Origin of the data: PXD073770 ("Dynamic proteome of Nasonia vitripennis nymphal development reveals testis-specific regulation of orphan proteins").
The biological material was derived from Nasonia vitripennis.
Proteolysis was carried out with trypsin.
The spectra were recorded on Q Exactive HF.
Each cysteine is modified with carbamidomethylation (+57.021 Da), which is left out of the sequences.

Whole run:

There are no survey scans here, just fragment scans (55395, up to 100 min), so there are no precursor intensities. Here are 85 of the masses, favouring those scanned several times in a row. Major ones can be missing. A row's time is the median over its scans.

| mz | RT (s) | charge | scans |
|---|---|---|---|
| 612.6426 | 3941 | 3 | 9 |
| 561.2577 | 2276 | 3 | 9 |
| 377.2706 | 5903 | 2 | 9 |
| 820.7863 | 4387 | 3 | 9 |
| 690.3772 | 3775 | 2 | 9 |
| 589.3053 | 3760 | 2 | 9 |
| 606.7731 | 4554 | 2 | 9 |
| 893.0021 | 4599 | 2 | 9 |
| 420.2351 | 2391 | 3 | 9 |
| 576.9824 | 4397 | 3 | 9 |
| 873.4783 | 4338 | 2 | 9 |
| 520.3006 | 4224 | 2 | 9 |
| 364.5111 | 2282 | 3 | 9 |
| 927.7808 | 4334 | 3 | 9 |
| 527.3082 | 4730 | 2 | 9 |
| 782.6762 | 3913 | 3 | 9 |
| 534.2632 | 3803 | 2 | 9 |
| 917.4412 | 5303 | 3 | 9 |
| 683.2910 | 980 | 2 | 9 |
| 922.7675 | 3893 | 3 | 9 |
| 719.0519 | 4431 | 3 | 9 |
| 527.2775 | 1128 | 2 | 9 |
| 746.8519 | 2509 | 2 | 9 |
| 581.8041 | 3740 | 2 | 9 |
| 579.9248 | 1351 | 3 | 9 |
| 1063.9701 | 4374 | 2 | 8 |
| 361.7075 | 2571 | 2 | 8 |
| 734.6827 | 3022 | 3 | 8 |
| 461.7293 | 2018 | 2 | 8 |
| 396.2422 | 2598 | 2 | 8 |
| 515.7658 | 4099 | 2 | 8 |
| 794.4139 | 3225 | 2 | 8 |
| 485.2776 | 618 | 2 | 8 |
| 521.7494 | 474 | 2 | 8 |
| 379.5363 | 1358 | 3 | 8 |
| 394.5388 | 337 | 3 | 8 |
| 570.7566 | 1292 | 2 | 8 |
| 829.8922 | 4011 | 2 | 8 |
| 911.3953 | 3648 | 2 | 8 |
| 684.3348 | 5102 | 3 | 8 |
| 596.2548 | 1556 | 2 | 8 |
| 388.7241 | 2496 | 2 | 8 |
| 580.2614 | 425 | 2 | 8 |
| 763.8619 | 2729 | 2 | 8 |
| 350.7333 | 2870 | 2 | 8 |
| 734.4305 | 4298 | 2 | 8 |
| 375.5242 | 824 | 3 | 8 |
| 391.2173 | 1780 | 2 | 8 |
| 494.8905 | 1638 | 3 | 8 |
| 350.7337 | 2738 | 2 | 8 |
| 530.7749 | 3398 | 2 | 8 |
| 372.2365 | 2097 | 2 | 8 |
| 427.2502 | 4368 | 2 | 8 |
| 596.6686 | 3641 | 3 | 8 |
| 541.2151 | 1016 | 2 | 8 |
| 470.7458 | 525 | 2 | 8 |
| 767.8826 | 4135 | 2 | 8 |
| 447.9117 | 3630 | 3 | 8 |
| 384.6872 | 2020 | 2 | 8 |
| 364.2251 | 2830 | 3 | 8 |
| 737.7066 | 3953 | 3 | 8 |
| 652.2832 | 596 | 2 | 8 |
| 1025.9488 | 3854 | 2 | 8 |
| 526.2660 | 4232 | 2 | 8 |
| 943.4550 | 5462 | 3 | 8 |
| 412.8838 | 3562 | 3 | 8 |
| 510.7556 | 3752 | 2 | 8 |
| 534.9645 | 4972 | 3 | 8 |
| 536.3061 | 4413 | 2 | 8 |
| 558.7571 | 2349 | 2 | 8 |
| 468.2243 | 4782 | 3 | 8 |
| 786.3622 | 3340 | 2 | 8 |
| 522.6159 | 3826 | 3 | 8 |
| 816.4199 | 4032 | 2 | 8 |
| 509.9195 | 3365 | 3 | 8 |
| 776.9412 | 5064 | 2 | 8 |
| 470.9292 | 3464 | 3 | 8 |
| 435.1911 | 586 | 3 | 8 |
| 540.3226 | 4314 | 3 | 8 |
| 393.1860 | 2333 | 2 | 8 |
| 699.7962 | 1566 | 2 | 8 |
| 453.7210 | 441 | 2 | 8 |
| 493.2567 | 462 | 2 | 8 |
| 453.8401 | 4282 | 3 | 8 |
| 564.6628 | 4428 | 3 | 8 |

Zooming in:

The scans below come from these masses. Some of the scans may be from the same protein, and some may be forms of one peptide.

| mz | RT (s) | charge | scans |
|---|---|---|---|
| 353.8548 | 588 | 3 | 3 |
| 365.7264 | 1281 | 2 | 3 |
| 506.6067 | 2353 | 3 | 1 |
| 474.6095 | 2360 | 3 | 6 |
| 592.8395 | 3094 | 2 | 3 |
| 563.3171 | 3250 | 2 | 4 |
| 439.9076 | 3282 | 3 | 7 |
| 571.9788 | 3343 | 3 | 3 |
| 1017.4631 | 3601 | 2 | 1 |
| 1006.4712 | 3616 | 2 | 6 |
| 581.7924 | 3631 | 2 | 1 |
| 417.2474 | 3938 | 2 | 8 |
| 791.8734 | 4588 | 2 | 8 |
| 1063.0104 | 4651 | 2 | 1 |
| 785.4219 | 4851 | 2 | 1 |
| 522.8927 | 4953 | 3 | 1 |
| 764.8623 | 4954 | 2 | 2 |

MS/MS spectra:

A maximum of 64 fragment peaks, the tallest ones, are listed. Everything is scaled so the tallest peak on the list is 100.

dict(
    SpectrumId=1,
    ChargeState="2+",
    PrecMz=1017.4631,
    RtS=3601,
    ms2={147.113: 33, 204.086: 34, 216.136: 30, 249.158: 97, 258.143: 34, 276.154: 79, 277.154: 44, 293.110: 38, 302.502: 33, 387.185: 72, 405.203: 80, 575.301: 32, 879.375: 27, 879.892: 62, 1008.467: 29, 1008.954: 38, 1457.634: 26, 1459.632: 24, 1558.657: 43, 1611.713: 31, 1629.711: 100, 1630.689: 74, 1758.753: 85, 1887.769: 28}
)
Fragment matches: 147.113 = y(1); 249.158 = a(2); 258.143 = y(2)-18; 276.154 = y(2); 277.154 = b(2); 387.185 = y(3)-18; 405.203 = y(3); 575.301 = y(5); 879.375 = y(16)^2; 1008.467 = precursor-18^2; 1008.954 = precursor-17^2; 1457.634 = y(13); 1459.632 = b(13); 1558.657 = y(14); 1611.713 = b(15)-18; 1629.711 = b(15); 1758.753 = b(16)
Leading candidate: YIQATDLSEASEEAVEEK, carrying a sodium ion in place of a proton (+21.982 Da) at an undetermined site
ID confidence: about even
Other contenders: none
From: ADF-H domain-containing protein (100113672, A0A7M7LJ61), if the peptide is right

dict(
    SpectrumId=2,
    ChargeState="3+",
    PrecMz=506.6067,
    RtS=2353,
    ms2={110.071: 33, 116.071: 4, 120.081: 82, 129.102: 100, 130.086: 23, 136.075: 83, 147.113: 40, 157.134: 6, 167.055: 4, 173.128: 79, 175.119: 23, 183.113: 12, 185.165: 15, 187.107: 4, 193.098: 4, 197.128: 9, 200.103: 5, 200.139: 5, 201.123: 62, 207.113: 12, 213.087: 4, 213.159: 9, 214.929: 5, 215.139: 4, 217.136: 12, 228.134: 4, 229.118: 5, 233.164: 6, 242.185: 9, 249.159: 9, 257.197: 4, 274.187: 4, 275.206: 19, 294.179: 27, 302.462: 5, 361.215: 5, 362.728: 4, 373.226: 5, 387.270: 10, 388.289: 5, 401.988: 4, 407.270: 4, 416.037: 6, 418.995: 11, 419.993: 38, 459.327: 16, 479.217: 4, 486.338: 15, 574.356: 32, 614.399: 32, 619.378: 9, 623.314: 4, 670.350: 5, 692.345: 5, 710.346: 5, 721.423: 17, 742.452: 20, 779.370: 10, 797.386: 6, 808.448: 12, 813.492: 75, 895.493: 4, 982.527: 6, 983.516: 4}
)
Fragment matches: 120.081 = immonium F; 129.102 = y(1)-18; 130.086 = y(1)-17; 136.075 = immonium Y; 147.113 = y(1); 257.197 = y(2)-18; 275.206 = y(2); 361.215 = y(6)^2; 373.226 = b(3); 388.289 = y(3); 459.327 = y(4); 574.356 = y(5); 623.314 = b(5); 692.345 = b(6)-18; 710.346 = b(6); 721.423 = y(6); 779.370 = b(7)-18; 797.386 = b(7); 808.448 = y(7); 895.493 = y(8); 982.527 = y(9)
Leading candidate: KMLYSSSFDALKK
ID confidence: almost certain
Other contenders: none
From: ADF-H domain-containing protein (100113672, A0A7M7LJ61)

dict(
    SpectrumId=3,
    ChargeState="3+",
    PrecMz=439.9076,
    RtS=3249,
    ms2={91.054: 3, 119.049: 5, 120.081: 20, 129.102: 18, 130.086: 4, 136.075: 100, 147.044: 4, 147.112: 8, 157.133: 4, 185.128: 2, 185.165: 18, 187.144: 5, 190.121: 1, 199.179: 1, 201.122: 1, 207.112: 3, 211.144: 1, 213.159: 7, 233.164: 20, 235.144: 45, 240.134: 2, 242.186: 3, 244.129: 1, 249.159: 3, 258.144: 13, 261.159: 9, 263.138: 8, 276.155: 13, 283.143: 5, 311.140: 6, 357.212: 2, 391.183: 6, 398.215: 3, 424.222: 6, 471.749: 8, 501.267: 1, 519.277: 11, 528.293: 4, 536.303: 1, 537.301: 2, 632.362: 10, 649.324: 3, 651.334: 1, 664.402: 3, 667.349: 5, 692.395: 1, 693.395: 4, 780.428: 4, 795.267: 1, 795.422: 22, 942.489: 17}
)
Fragment matches: 120.081 = immonium F; 129.102 = y(1)-18; 130.086 = y(1)-17; 136.075 = immonium Y; 147.112 = y(1); 185.165 = int. VI-28; 213.159 = int. VI; 233.164 = int. IF-28; 235.144 = a(2); 242.186 = int. IK; 244.129 = int. KD; 258.144 = y(2)-18; 261.159 = int. IF; 263.138 = b(2); 276.155 = y(2); 283.143 = int. FY-28; 311.140 = int. FY; 357.212 = int. IKD; 391.183 = y(3); 398.215 = y(6)^2; 424.222 = int. IFY; 471.749 = y(7)^2; 501.267 = y(4)-18; 519.277 = y(4); 528.293 = y(8)^2; 632.362 = y(5); 795.422 = y(6); 942.489 = y(7)
Leading candidate: YVIFYIKDEK
ID confidence: almost certain
Other contenders: none
From: ADF-H domain-containing protein (100113672, A0A7M7LJ61)

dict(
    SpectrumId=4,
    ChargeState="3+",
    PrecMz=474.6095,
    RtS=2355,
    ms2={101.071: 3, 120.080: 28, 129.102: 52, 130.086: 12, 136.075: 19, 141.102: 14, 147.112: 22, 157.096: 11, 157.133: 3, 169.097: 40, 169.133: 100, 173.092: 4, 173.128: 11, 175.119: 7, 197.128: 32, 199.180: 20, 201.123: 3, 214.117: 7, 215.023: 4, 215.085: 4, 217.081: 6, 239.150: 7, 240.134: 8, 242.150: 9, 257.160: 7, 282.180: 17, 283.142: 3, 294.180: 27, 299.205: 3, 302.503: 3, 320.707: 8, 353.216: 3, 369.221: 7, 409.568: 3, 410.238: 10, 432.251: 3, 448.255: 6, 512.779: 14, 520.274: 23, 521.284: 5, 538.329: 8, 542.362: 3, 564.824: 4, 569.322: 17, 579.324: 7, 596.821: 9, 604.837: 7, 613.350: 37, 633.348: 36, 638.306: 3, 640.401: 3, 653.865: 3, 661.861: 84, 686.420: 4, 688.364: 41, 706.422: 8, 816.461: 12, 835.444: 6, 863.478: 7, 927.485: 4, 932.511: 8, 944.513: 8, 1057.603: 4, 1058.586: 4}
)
Fragment matches: 101.071 = immonium Q; 120.080 = immonium F; 129.102 = y(1)-18; 130.086 = y(1)-17; 141.102 = int. PA-28; 147.112 = y(1); 169.097 = int. PA; 169.133 = a(2); 197.128 = b(2); 242.150 = int. IQ; 257.160 = int. QK; 282.180 = int. PAI; 294.180 = b(3); 410.238 = int. PAIQ; 520.274 = y(4); 538.329 = int. PAIQK; 564.824 = b(11)^2; 604.837 = y(11)-17^2; 613.350 = y(11)^2; 688.364 = y(6); 816.461 = y(7); 927.485 = y(8)-17; 944.513 = y(8); 1057.603 = y(9)
Leading candidate: PVPAIQKPAPEFK
ID confidence: almost certain
Other contenders: none
From: thioredoxin-dependent peroxiredoxin (100116729, A0A7M7LLE0)

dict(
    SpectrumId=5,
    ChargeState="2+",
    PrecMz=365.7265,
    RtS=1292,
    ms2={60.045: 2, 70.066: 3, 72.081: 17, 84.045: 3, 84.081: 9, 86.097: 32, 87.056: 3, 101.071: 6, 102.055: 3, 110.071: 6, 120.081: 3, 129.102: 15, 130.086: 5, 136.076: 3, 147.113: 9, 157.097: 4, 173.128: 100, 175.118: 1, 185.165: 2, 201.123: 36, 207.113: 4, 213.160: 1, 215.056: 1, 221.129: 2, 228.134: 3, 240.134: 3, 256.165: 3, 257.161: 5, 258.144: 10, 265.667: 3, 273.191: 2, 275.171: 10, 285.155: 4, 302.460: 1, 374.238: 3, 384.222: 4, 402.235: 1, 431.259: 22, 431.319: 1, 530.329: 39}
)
Fragment matches: 60.045 = a(1); 72.081 = immonium V; 84.045 = immonium Q-17; 84.081 = immonium K-17; 86.097 = immonium L/I; 101.071 = immonium Q; 129.102 = y(1)-18; 130.086 = y(1)-17; 147.113 = y(1); 157.097 = int. VG; 173.128 = a(2); 185.165 = int. LV-28; 201.123 = b(2); 213.160 = int. LV; 228.134 = int. VQ; 256.165 = int. VGV; 257.161 = y(2)-18; 258.144 = y(2)-17; 265.667 = y(5)^2; 275.171 = y(2); 285.155 = int. GVQ; 374.238 = y(3); 384.222 = int. VGVQ; 431.259 = y(4); 530.329 = y(5)
Leading candidate: SLVGVQK
ID confidence: almost certain
Other contenders: none
From: ADF-H domain-containing protein (100113672, A0A7M7LJ61)

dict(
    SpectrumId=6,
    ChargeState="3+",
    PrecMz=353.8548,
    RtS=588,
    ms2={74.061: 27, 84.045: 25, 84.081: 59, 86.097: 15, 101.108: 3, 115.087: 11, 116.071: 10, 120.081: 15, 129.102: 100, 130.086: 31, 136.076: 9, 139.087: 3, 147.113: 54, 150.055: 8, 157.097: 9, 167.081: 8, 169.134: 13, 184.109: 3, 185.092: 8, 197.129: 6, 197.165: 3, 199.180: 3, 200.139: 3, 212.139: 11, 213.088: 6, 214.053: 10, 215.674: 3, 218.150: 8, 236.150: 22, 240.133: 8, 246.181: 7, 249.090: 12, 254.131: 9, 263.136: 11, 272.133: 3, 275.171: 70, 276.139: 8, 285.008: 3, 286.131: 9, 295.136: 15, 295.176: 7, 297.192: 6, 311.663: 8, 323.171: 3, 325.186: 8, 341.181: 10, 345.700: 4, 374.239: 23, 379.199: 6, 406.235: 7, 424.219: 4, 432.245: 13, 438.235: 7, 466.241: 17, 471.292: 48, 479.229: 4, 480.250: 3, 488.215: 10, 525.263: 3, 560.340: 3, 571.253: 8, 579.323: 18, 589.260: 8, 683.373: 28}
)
Fragment matches: 74.061 = y(1)^2; 84.081 = immonium K-17; 101.108 = immonium K; 129.102 = y(1)-18; 130.086 = y(1)-17; 147.113 = y(1); 157.097 = int. VG; 169.134 = int. PV-28; 185.092 = b(2)-64; 197.129 = int. PV; 200.139 = y(2)-18; 213.088 = int. PD; 218.150 = y(2); 236.150 = y(5)^2; 249.090 = b(2); 275.171 = y(3); 276.139 = int. M[+15.9949]K; 286.131 = b(5)-18^2; 295.136 = b(5)^2; 325.186 = int. PVGA; 341.181 = int. KPD; 374.239 = y(4); 406.235 = y(8)^2; 438.235 = int. KPDP; 471.292 = y(5); 488.215 = int. M[+15.9949]KPD; 525.263 = b(5)-64; 571.253 = b(5)-18; 589.260 = b(5); 683.373 = y(7)
Leading candidate: TM[+15.9949]KPDPVGAK
ID confidence: almost certain
Other contenders: none
From: thioredoxin-dependent peroxiredoxin (100116729, A0A7M7LLE0)

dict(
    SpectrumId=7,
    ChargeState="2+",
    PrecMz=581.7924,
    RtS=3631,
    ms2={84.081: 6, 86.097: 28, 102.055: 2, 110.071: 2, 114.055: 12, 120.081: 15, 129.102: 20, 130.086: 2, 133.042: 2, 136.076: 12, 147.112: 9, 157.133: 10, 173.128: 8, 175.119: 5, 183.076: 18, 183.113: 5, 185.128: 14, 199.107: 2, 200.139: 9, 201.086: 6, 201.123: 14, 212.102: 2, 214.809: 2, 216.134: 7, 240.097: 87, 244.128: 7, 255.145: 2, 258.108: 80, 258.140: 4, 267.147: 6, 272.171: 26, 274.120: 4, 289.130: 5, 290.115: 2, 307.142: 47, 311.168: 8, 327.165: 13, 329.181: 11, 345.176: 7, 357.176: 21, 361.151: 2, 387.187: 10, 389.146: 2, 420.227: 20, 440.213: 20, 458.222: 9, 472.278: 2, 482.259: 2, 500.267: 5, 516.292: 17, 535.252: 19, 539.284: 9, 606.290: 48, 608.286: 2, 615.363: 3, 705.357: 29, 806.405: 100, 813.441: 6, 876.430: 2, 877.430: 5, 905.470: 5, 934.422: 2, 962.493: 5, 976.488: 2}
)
Fragment matches: 84.081 = immonium K-17; 86.097 = immonium L/I; 114.055 = b(1); 129.102 = y(1)-18; 130.086 = y(1)-17; 133.042 = immonium C(cam); 147.112 = y(1); 173.128 = int. VT-28; 183.076 = b(2)-18; 183.113 = int. VT-18; 201.086 = b(2); 201.123 = int. VT; 240.097 = b(3)-18; 244.128 = int. SGV; 258.108 = b(3); 274.120 = int. IC; 289.130 = y(2)-18; 290.115 = y(2)-17; 307.142 = y(2); 329.181 = a(4); 345.176 = int. SGVT; 357.176 = b(4); 387.187 = int. TVAD; 389.146 = int. DIC; 420.227 = y(3); 440.213 = b(5)-18; 458.222 = b(5); 535.252 = y(4); 539.284 = b(6)-18; 606.290 = y(5); 705.357 = y(6); 806.405 = y(7); 905.470 = y(8); 962.493 = y(9)
Leading candidate: [+42.0106]-ASGVTVADICK
ID confidence: almost certain
Other contenders: none
From: ADF-H domain-containing protein (100113672, A0A7M7LJ61)

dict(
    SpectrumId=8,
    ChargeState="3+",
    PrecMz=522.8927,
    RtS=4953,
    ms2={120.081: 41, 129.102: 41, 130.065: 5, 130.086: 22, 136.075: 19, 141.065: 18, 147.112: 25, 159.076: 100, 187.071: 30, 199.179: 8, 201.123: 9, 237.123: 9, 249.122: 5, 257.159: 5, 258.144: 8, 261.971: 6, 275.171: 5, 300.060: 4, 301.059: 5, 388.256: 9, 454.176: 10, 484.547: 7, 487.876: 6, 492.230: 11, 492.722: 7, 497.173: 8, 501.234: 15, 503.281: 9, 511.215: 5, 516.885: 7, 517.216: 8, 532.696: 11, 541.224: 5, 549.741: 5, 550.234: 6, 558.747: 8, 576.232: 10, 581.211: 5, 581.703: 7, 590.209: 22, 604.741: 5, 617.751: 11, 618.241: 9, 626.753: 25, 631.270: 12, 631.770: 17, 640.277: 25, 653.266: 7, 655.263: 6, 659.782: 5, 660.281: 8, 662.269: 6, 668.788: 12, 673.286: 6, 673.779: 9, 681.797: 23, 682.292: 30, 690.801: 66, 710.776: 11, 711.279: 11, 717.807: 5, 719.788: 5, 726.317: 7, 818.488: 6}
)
Fragment matches: 120.081 = immonium F; 129.102 = y(1)-18; 130.086 = y(1)-17; 136.075 = immonium Y; 147.112 = y(1); 159.076 = a(2); 187.071 = b(2); 257.159 = y(2)-18; 258.144 = y(2)-17; 275.171 = y(2); 388.256 = y(3); 484.547 = y(12)^3; 492.230 = y(8)-18^2; 492.722 = y(8)-17^2; 501.234 = y(8)^2; 503.281 = y(4); 516.885 = precursor-18^3; 517.216 = precursor-17^3; 549.741 = y(9)-18^2; 550.234 = y(9)-17^2; 558.747 = y(9)^2; 631.270 = y(10)-18^2; 631.770 = y(10)-17^2; 640.277 = y(10)^2; 681.797 = y(11)-18^2; 682.292 = y(11)-17^2; 690.801 = y(11)^2; 717.807 = y(12)-17^2; 726.317 = y(12)^2
Leading candidate: DATYDAFLEDLQK with a calcium ion in place of two protons (+37.947 Da); the site is not settled
ID confidence: highly likely
Other contenders: none
From: ADF-H domain-containing protein (100113672, A0A7M7LJ61)

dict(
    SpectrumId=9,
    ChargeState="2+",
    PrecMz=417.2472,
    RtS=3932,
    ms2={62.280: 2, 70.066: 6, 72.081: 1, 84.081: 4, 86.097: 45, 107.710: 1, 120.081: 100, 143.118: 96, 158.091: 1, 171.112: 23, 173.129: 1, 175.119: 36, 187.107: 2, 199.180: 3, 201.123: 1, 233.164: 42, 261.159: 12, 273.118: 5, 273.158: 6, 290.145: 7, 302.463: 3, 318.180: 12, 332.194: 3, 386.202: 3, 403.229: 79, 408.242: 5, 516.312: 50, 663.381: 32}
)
Fragment matches: 86.097 = immonium L/I; 120.081 = immonium F; 143.118 = a(2); 158.091 = y(1)-17; 171.112 = b(2); 175.119 = y(1); 233.164 = int. LF-28; 261.159 = int. LF; 273.118 = y(2)-17; 290.145 = y(2); 318.180 = b(3); 332.194 = y(5)^2; 386.202 = y(3)-17; 403.229 = y(3); 408.242 = precursor-18^2; 516.312 = y(4); 663.381 = y(5)
Leading candidate: GLFIIDR
ID confidence: almost certain
Other contenders: none
From: thioredoxin-dependent peroxiredoxin (100116729, A0A7M7LLE0)

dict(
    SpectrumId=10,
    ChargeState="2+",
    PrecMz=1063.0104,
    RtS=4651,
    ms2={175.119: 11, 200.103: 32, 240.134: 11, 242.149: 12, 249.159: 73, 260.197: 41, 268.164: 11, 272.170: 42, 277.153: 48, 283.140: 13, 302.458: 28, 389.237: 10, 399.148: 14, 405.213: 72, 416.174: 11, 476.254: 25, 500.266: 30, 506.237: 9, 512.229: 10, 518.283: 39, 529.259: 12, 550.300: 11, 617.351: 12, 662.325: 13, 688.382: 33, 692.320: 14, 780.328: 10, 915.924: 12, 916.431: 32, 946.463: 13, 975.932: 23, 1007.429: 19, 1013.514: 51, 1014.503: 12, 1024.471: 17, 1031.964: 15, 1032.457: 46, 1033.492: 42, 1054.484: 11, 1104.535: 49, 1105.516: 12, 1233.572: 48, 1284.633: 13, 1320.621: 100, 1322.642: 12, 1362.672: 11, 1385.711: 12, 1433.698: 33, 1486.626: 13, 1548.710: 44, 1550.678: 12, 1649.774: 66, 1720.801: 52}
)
Fragment matches: 200.103 = int. QA; 242.149 = int. IQ; 249.159 = a(2); 260.197 = y(2); 277.153 = b(2); 389.237 = y(3); 405.213 = b(3); 416.174 = int. QATD; 476.254 = b(4); 500.266 = y(4)-18; 518.283 = y(4); 617.351 = y(5); 688.382 = y(6); 692.320 = b(6); 915.924 = y(17)-18^2; 916.431 = y(17)-17^2; 946.463 = y(8); 1033.492 = y(9); 1054.484 = precursor-17^2; 1104.535 = y(10); 1233.572 = y(11); 1320.621 = y(12); 1433.698 = y(13); 1548.710 = y(14); 1649.774 = y(15); 1720.801 = y(16)
Leading candidate: YIQATDLSEASEEAVEEKL
ID confidence: almost certain
Other contenders: none
From: ADF-H domain-containing protein (100113672, A0A7M7LJ61)

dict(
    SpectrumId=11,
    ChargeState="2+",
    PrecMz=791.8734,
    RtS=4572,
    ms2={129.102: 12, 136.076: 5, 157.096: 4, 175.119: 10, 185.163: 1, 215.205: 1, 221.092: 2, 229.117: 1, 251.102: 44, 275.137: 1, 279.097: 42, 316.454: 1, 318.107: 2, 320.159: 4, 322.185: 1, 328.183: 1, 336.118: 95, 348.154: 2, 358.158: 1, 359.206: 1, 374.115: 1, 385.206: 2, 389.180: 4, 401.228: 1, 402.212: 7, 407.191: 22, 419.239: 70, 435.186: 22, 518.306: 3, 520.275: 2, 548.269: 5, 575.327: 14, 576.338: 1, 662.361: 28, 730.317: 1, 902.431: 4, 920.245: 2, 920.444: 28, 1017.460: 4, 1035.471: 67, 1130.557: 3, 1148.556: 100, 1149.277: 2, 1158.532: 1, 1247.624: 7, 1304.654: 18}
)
Fragment matches: 129.102 = int. GV-28; 136.076 = immonium Y; 157.096 = int. GV; 175.119 = y(1); 221.092 = int. YG; 229.117 = int. LD; 251.102 = a(2); 279.097 = b(2); 318.107 = b(3)-18; 320.159 = int. YGV; 322.185 = y(2); 328.183 = int. VLD; 336.118 = b(3); 358.158 = int. LDE; 374.115 = int. DED[+14.0157]; 385.206 = int. GVLD; 401.228 = y(3)-18; 402.212 = y(3)-17; 407.191 = a(4); 419.239 = y(3); 435.186 = b(4); 518.306 = y(4); 520.275 = a(5); 548.269 = b(5); 575.327 = y(5); 662.361 = y(6); 902.431 = y(8)-18; 920.444 = y(8); 1017.460 = y(9)-18; 1035.471 = y(9); 1148.556 = y(10); 1247.624 = y(11); 1304.654 = y(12)
Leading candidate: DYGVLDED[+14.0157]SGVPFR
ID confidence: about even
Other contenders: DYGVLDE[+14.0157]DSGVPFR (about even)
From: thioredoxin-dependent peroxiredoxin (100116729, A0A7M7LLE0)

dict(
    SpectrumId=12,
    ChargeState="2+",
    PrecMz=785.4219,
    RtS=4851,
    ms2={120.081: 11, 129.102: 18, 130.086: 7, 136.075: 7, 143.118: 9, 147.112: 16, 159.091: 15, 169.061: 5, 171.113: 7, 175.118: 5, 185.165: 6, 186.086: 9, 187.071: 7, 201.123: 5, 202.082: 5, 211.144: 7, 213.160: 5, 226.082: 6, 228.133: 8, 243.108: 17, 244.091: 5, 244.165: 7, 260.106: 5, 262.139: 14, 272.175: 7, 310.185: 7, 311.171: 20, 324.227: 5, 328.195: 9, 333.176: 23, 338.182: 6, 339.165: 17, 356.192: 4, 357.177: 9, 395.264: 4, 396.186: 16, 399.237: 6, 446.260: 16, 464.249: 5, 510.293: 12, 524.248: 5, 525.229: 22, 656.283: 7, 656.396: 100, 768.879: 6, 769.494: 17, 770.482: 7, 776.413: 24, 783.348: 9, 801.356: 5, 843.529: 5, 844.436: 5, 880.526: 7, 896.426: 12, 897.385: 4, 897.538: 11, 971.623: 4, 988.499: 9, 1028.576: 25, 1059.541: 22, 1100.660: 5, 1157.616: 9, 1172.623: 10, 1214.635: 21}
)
Fragment matches: 129.102 = y(1)-18; 130.086 = y(1)-17; 143.118 = int. GL-28; 147.112 = y(1); 169.061 = b(2)-17; 171.113 = int. GL; 186.086 = b(2); 187.071 = int. GE; 211.144 = int. IP; 226.082 = b(3)-17; 228.133 = int. GGL; 243.108 = b(3); 260.106 = int. MQ; 262.139 = y(2); 324.227 = int. IPL; 328.195 = a(4); 333.176 = y(3); 338.182 = b(4)-18; 339.165 = b(4)-17; 356.192 = b(4); 357.177 = int. GLGE; 395.264 = int. PLLA; 396.186 = b(5)-17; 446.260 = y(4); 510.293 = int. PLLAD; 524.248 = b(6)-18; 525.229 = b(6)-17; 656.396 = y(6); 776.413 = precursor-18^2; 783.348 = b(8)-18; 801.356 = b(8); 896.426 = b(9)-18; 897.538 = y(8); 1028.576 = y(9); 1157.616 = y(10); 1214.635 = y(11)
Leading candidate: QGGLGEMQIPLLADK
ID confidence: almost certain
Other contenders: none
From: thioredoxin-dependent peroxiredoxin (100116729, A0A7M7LLE0)

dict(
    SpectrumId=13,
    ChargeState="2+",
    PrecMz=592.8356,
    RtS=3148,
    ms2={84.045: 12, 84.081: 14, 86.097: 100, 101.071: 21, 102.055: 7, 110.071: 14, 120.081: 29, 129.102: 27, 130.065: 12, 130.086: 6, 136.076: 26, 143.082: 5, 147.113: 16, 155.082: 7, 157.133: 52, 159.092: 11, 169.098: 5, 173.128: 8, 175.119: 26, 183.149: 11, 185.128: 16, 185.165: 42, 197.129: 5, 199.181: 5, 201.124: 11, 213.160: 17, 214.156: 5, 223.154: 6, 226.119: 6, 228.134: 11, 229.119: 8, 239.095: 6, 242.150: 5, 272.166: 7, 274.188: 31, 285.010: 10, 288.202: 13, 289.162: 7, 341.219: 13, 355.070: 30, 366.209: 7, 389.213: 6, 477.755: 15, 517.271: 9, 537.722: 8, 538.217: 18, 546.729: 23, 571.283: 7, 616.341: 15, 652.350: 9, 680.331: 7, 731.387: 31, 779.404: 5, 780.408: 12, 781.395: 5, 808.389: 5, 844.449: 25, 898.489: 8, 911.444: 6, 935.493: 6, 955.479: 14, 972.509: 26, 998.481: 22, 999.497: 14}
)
Fragment matches: 84.045 = immonium Q-17; 86.097 = immonium L/I; 101.071 = immonium Q; 175.119 = y(1); 185.165 = a(2); 213.160 = b(2); 274.188 = y(2); 341.219 = b(3); 389.213 = y(3); 477.755 = y(8)-18^2; 517.271 = y(4); 616.341 = y(5); 844.449 = y(7); 955.479 = y(8)-17; 972.509 = y(8)
Leading candidate: IVQLDVQDVR
ID confidence: almost certain
Other contenders: none
From: Mitochondrial enolase superfamily member 1 (100123385, A0A7M7H6T7)

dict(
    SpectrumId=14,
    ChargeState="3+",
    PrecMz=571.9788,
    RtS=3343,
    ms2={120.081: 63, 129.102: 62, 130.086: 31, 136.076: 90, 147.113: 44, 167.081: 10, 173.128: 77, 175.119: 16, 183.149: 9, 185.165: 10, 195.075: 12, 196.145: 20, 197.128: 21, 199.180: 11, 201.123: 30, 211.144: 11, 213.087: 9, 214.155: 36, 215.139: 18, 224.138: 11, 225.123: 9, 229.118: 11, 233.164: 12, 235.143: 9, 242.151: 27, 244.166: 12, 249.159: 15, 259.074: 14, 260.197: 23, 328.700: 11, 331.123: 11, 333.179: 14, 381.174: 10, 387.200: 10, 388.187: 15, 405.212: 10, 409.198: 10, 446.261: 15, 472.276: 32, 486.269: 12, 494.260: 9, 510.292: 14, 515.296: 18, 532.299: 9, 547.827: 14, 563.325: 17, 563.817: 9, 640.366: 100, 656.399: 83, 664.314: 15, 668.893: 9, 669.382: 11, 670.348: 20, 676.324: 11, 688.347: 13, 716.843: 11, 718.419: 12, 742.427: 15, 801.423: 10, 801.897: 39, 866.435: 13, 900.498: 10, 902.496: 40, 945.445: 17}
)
Compared with scan 12, the neutral mass is about 144.09 Da heavier. The peaks in common include that scan's y(1), y(3), y(4) and y(6). Shifted by that mass: that scan's b(8) to 945.445 (b(9) here).
Fragment matches: 120.081 = b(2)-18^2; 129.102 = y(1)-18; 130.086 = y(1)-17; 147.113 = y(1); 328.700 = y(6)^2; 333.179 = y(3); 409.198 = b(8)^2; 446.261 = y(4); 510.292 = int. PLLAD; 656.399 = y(6); 670.348 = b(7); 945.445 = b(9)
Leading candidate: KQGGLGEM[+15.9949]QIPLLADK
ID confidence: highly likely
Other contenders: none
From: thioredoxin-dependent peroxiredoxin (100116729, A0A7M7LLE0)

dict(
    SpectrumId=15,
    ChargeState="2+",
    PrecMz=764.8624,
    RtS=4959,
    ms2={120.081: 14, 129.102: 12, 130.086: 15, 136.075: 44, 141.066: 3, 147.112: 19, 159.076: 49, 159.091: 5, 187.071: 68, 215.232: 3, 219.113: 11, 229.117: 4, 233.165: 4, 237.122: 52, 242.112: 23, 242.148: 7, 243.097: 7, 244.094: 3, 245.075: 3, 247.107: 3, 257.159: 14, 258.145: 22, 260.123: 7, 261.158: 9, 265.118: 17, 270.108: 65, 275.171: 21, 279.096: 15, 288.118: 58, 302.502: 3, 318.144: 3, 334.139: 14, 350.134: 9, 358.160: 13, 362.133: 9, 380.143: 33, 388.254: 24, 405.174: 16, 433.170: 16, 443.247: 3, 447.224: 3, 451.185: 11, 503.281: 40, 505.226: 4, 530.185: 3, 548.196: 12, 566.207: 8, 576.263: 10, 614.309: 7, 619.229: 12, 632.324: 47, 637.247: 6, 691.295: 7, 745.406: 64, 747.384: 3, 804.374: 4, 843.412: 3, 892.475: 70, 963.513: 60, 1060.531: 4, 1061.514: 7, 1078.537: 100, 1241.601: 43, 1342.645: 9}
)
Relative to scan 8, this peptide measures about 37.95 Da lighter. Recurring here: that scan's b(2), y(1), y(2), y(3) and y(4).
Fragment matches: 120.081 = immonium F; 129.102 = y(1)-18; 130.086 = y(1)-17; 136.075 = immonium Y; 147.112 = y(1); 159.076 = a(2); 187.071 = b(2); 219.113 = int. AF; 229.117 = int. DL; 233.165 = int. FL-28; 237.122 = int. TY-28; 242.148 = int. LQ; 245.075 = int. ED; 247.107 = int. TY-18; 257.159 = y(2)-18; 258.145 = y(2)-17; 260.123 = a(3); 261.158 = int. FL; 265.118 = int. TY; 270.108 = b(3)-18; 275.171 = y(2); 279.096 = int. YD; 288.118 = b(3); 334.139 = int. DAF; 350.134 = int. YDA; 358.160 = int. LED; 362.133 = int. TYD-18; 380.143 = int. TYD; 388.254 = y(3); 433.170 = b(4)-18; 447.224 = int. DAFL; 451.185 = b(4); 503.281 = y(4); 505.226 = int. FLED; 548.196 = b(5)-18; 566.207 = b(5); 614.309 = y(5)-18; 619.229 = b(6)-18; 632.324 = y(5); 637.247 = b(6); 745.406 = y(6); 892.475 = y(7); 963.513 = y(8); 1060.531 = y(9)-18; 1061.514 = y(9)-17; 1078.537 = y(9); 1241.601 = y(10); 1342.645 = y(11)
Leading candidate: DATYDAFLEDLQK
ID confidence: almost certain
Other contenders: none
From: ADF-H domain-containing protein (100113672, A0A7M7LJ61)

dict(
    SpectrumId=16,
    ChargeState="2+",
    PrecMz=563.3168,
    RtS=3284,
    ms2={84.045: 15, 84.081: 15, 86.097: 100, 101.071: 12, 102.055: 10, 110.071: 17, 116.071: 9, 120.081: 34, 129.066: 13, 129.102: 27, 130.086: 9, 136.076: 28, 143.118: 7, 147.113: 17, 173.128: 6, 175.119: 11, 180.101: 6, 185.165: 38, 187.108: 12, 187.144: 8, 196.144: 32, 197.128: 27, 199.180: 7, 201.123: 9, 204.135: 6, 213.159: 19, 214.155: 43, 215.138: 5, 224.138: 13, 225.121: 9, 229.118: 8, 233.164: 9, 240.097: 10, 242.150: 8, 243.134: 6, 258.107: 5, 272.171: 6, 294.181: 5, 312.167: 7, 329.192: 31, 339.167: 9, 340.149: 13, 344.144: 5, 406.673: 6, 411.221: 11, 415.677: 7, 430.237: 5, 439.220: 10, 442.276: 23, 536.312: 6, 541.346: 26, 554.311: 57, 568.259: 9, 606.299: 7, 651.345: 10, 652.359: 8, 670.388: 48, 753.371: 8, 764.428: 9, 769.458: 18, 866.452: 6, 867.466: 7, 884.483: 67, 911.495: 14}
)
Fragment matches: 84.045 = immonium E-18; 86.097 = immonium L/I; 101.071 = a(1); 102.055 = immonium E; 175.119 = y(1); 185.165 = int. VI-28; 201.123 = int. ID-28; 213.159 = int. VI; 214.155 = a(2); 224.138 = b(2)-18; 225.121 = b(2)-17; 229.118 = int. ID; 242.150 = b(2); 272.171 = y(2); 312.167 = y(3)-17; 329.192 = y(3); 339.167 = b(3)-18; 340.149 = b(3)-17; 344.144 = int. DVE; 439.220 = b(4)-17; 442.276 = y(4); 541.346 = y(5); 554.311 = precursor-18^2; 568.259 = b(5)-17; 670.388 = y(6); 769.458 = y(7); 884.483 = y(8)
Leading candidate: QIDVEVIGPR
ID confidence: almost certain
Other contenders: none
From: ADF-H domain-containing protein (100113672, A0A7M7LJ61)

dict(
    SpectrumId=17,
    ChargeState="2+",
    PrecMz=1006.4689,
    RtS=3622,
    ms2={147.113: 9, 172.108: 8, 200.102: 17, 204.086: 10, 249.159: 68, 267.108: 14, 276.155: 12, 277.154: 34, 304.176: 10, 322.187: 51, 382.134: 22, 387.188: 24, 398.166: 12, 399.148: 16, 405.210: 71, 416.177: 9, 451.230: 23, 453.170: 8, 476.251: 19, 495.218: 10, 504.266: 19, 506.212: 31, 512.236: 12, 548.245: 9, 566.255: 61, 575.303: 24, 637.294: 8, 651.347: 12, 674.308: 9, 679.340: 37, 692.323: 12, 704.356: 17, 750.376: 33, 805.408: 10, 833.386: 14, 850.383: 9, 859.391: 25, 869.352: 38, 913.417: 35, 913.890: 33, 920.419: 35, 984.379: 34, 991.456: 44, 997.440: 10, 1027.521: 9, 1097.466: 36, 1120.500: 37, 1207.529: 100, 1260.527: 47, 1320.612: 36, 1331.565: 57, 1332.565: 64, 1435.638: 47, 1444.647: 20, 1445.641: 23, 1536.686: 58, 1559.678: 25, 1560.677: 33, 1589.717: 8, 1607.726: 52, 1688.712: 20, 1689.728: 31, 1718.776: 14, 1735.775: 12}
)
Relative to scan 10, this peptide measures about 113.08 Da lighter. Shared peaks include that scan's b(2), b(3), b(4) and b(6). Moved by the same mass: that scan's y(2) to 147.113 (y(1) here), y(3) to 276.155 (y(2) here), y(5) to 504.266 (y(4) here), y(6) to 575.303 (y(5) here), y(8) to 833.386 (y(7) here).
Fragment matches: 147.113 = y(1); 172.108 = int. QA-28; 200.102 = int. QA; 249.159 = a(2); 276.155 = y(2); 277.154 = b(2); 387.188 = y(3)-18; 405.210 = b(3); 416.177 = int. QATD; 476.251 = b(4); 504.266 = y(4); 575.303 = y(5); 674.308 = b(6)-18; 692.323 = b(6); 805.408 = b(7); 833.386 = y(7); 859.391 = y(16)-18^2; 920.419 = y(8); 991.456 = y(9); 1120.500 = y(10); 1207.529 = y(11); 1320.612 = y(12); 1435.638 = y(13); 1536.686 = y(14); 1589.717 = b(15)-18; 1718.776 = b(16)-18; 1735.775 = y(16)
Leading candidate: YIQATDLSEASEEAVEEK
ID confidence: almost certain
Other contenders: none
From: ADF-H domain-containing protein (100113672, A0A7M7LJ61)

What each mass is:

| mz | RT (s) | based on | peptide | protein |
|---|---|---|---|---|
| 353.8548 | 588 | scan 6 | TM[+15.9949]KPDPVGAK | thioredoxin-dependent peroxiredoxin (A0A7M7LLE0) |
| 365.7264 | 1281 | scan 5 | SLVGVQK | ADF-H domain-containing protein (A0A7M7LJ61) |
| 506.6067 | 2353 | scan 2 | KMLYSSSFDALKK | ADF-H domain-containing protein (A0A7M7LJ61) |
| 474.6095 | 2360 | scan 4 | PVPAIQKPAPEFK | thioredoxin-dependent peroxiredoxin (A0A7M7LLE0) |
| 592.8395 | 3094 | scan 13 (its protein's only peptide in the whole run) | IVQLDVQDVR | Mitochondrial enolase superfamily member 1 (A0A7M7H6T7) (rests on one peptide) |
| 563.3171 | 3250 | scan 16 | QIDVEVIGPR | ADF-H domain-containing protein (A0A7M7LJ61) |
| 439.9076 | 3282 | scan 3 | YVIFYIKDEK | ADF-H domain-containing protein (A0A7M7LJ61) |
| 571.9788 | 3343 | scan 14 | KQGGLGEM[+15.9949]QIPLLADK | thioredoxin-dependent peroxiredoxin (A0A7M7LLE0) |
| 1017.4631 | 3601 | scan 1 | YIQATDLSEASEEAVEEK with a sodium ion in place of a proton (+21.982 Da) (unlocalised) (only a guess) | ADF-H domain-containing protein (A0A7M7LJ61), if the peptide is right |
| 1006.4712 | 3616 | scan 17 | YIQATDLSEASEEAVEEK | ADF-H domain-containing protein (A0A7M7LJ61) |
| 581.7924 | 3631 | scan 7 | [+42.0106]-ASGVTVADICK | ADF-H domain-containing protein (A0A7M7LJ61) |
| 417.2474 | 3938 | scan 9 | GLFIIDR | thioredoxin-dependent peroxiredoxin (A0A7M7LLE0) |
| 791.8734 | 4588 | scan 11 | DYGVLDED[+14.0157]SGVPFR (site uncertain) | thioredoxin-dependent peroxiredoxin (A0A7M7LLE0) |
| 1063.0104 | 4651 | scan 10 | YIQATDLSEASEEAVEEKL | ADF-H domain-containing protein (A0A7M7LJ61) |
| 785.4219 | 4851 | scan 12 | QGGLGEMQIPLLADK | thioredoxin-dependent peroxiredoxin (A0A7M7LLE0) |
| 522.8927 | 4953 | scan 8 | DATYDAFLEDLQK plus a calcium ion in place of two protons (+37.947 Da), site not determined | ADF-H domain-containing protein (A0A7M7LJ61) |
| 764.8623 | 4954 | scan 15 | DATYDAFLEDLQK | ADF-H domain-containing protein (A0A7M7LJ61) |

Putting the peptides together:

- Scans 2, 3, 5, 7, 8, 10, 15, 16 and 17: 8 peptides of ADF-H domain-containing protein (100113672, A0A7M7LJ61). These scans cover residues 2-12, 26-58 and 104-142 of its 148 residues. Scan 1 may belong here too.
- Scans 4, 6, 9, 11, 12 and 14: 6 peptides of thioredoxin-dependent peroxiredoxin (100116729, A0A7M7LLE0). These scans cover residues 2-14, 90-105, 112-132 and 180-189 of its 195 residues.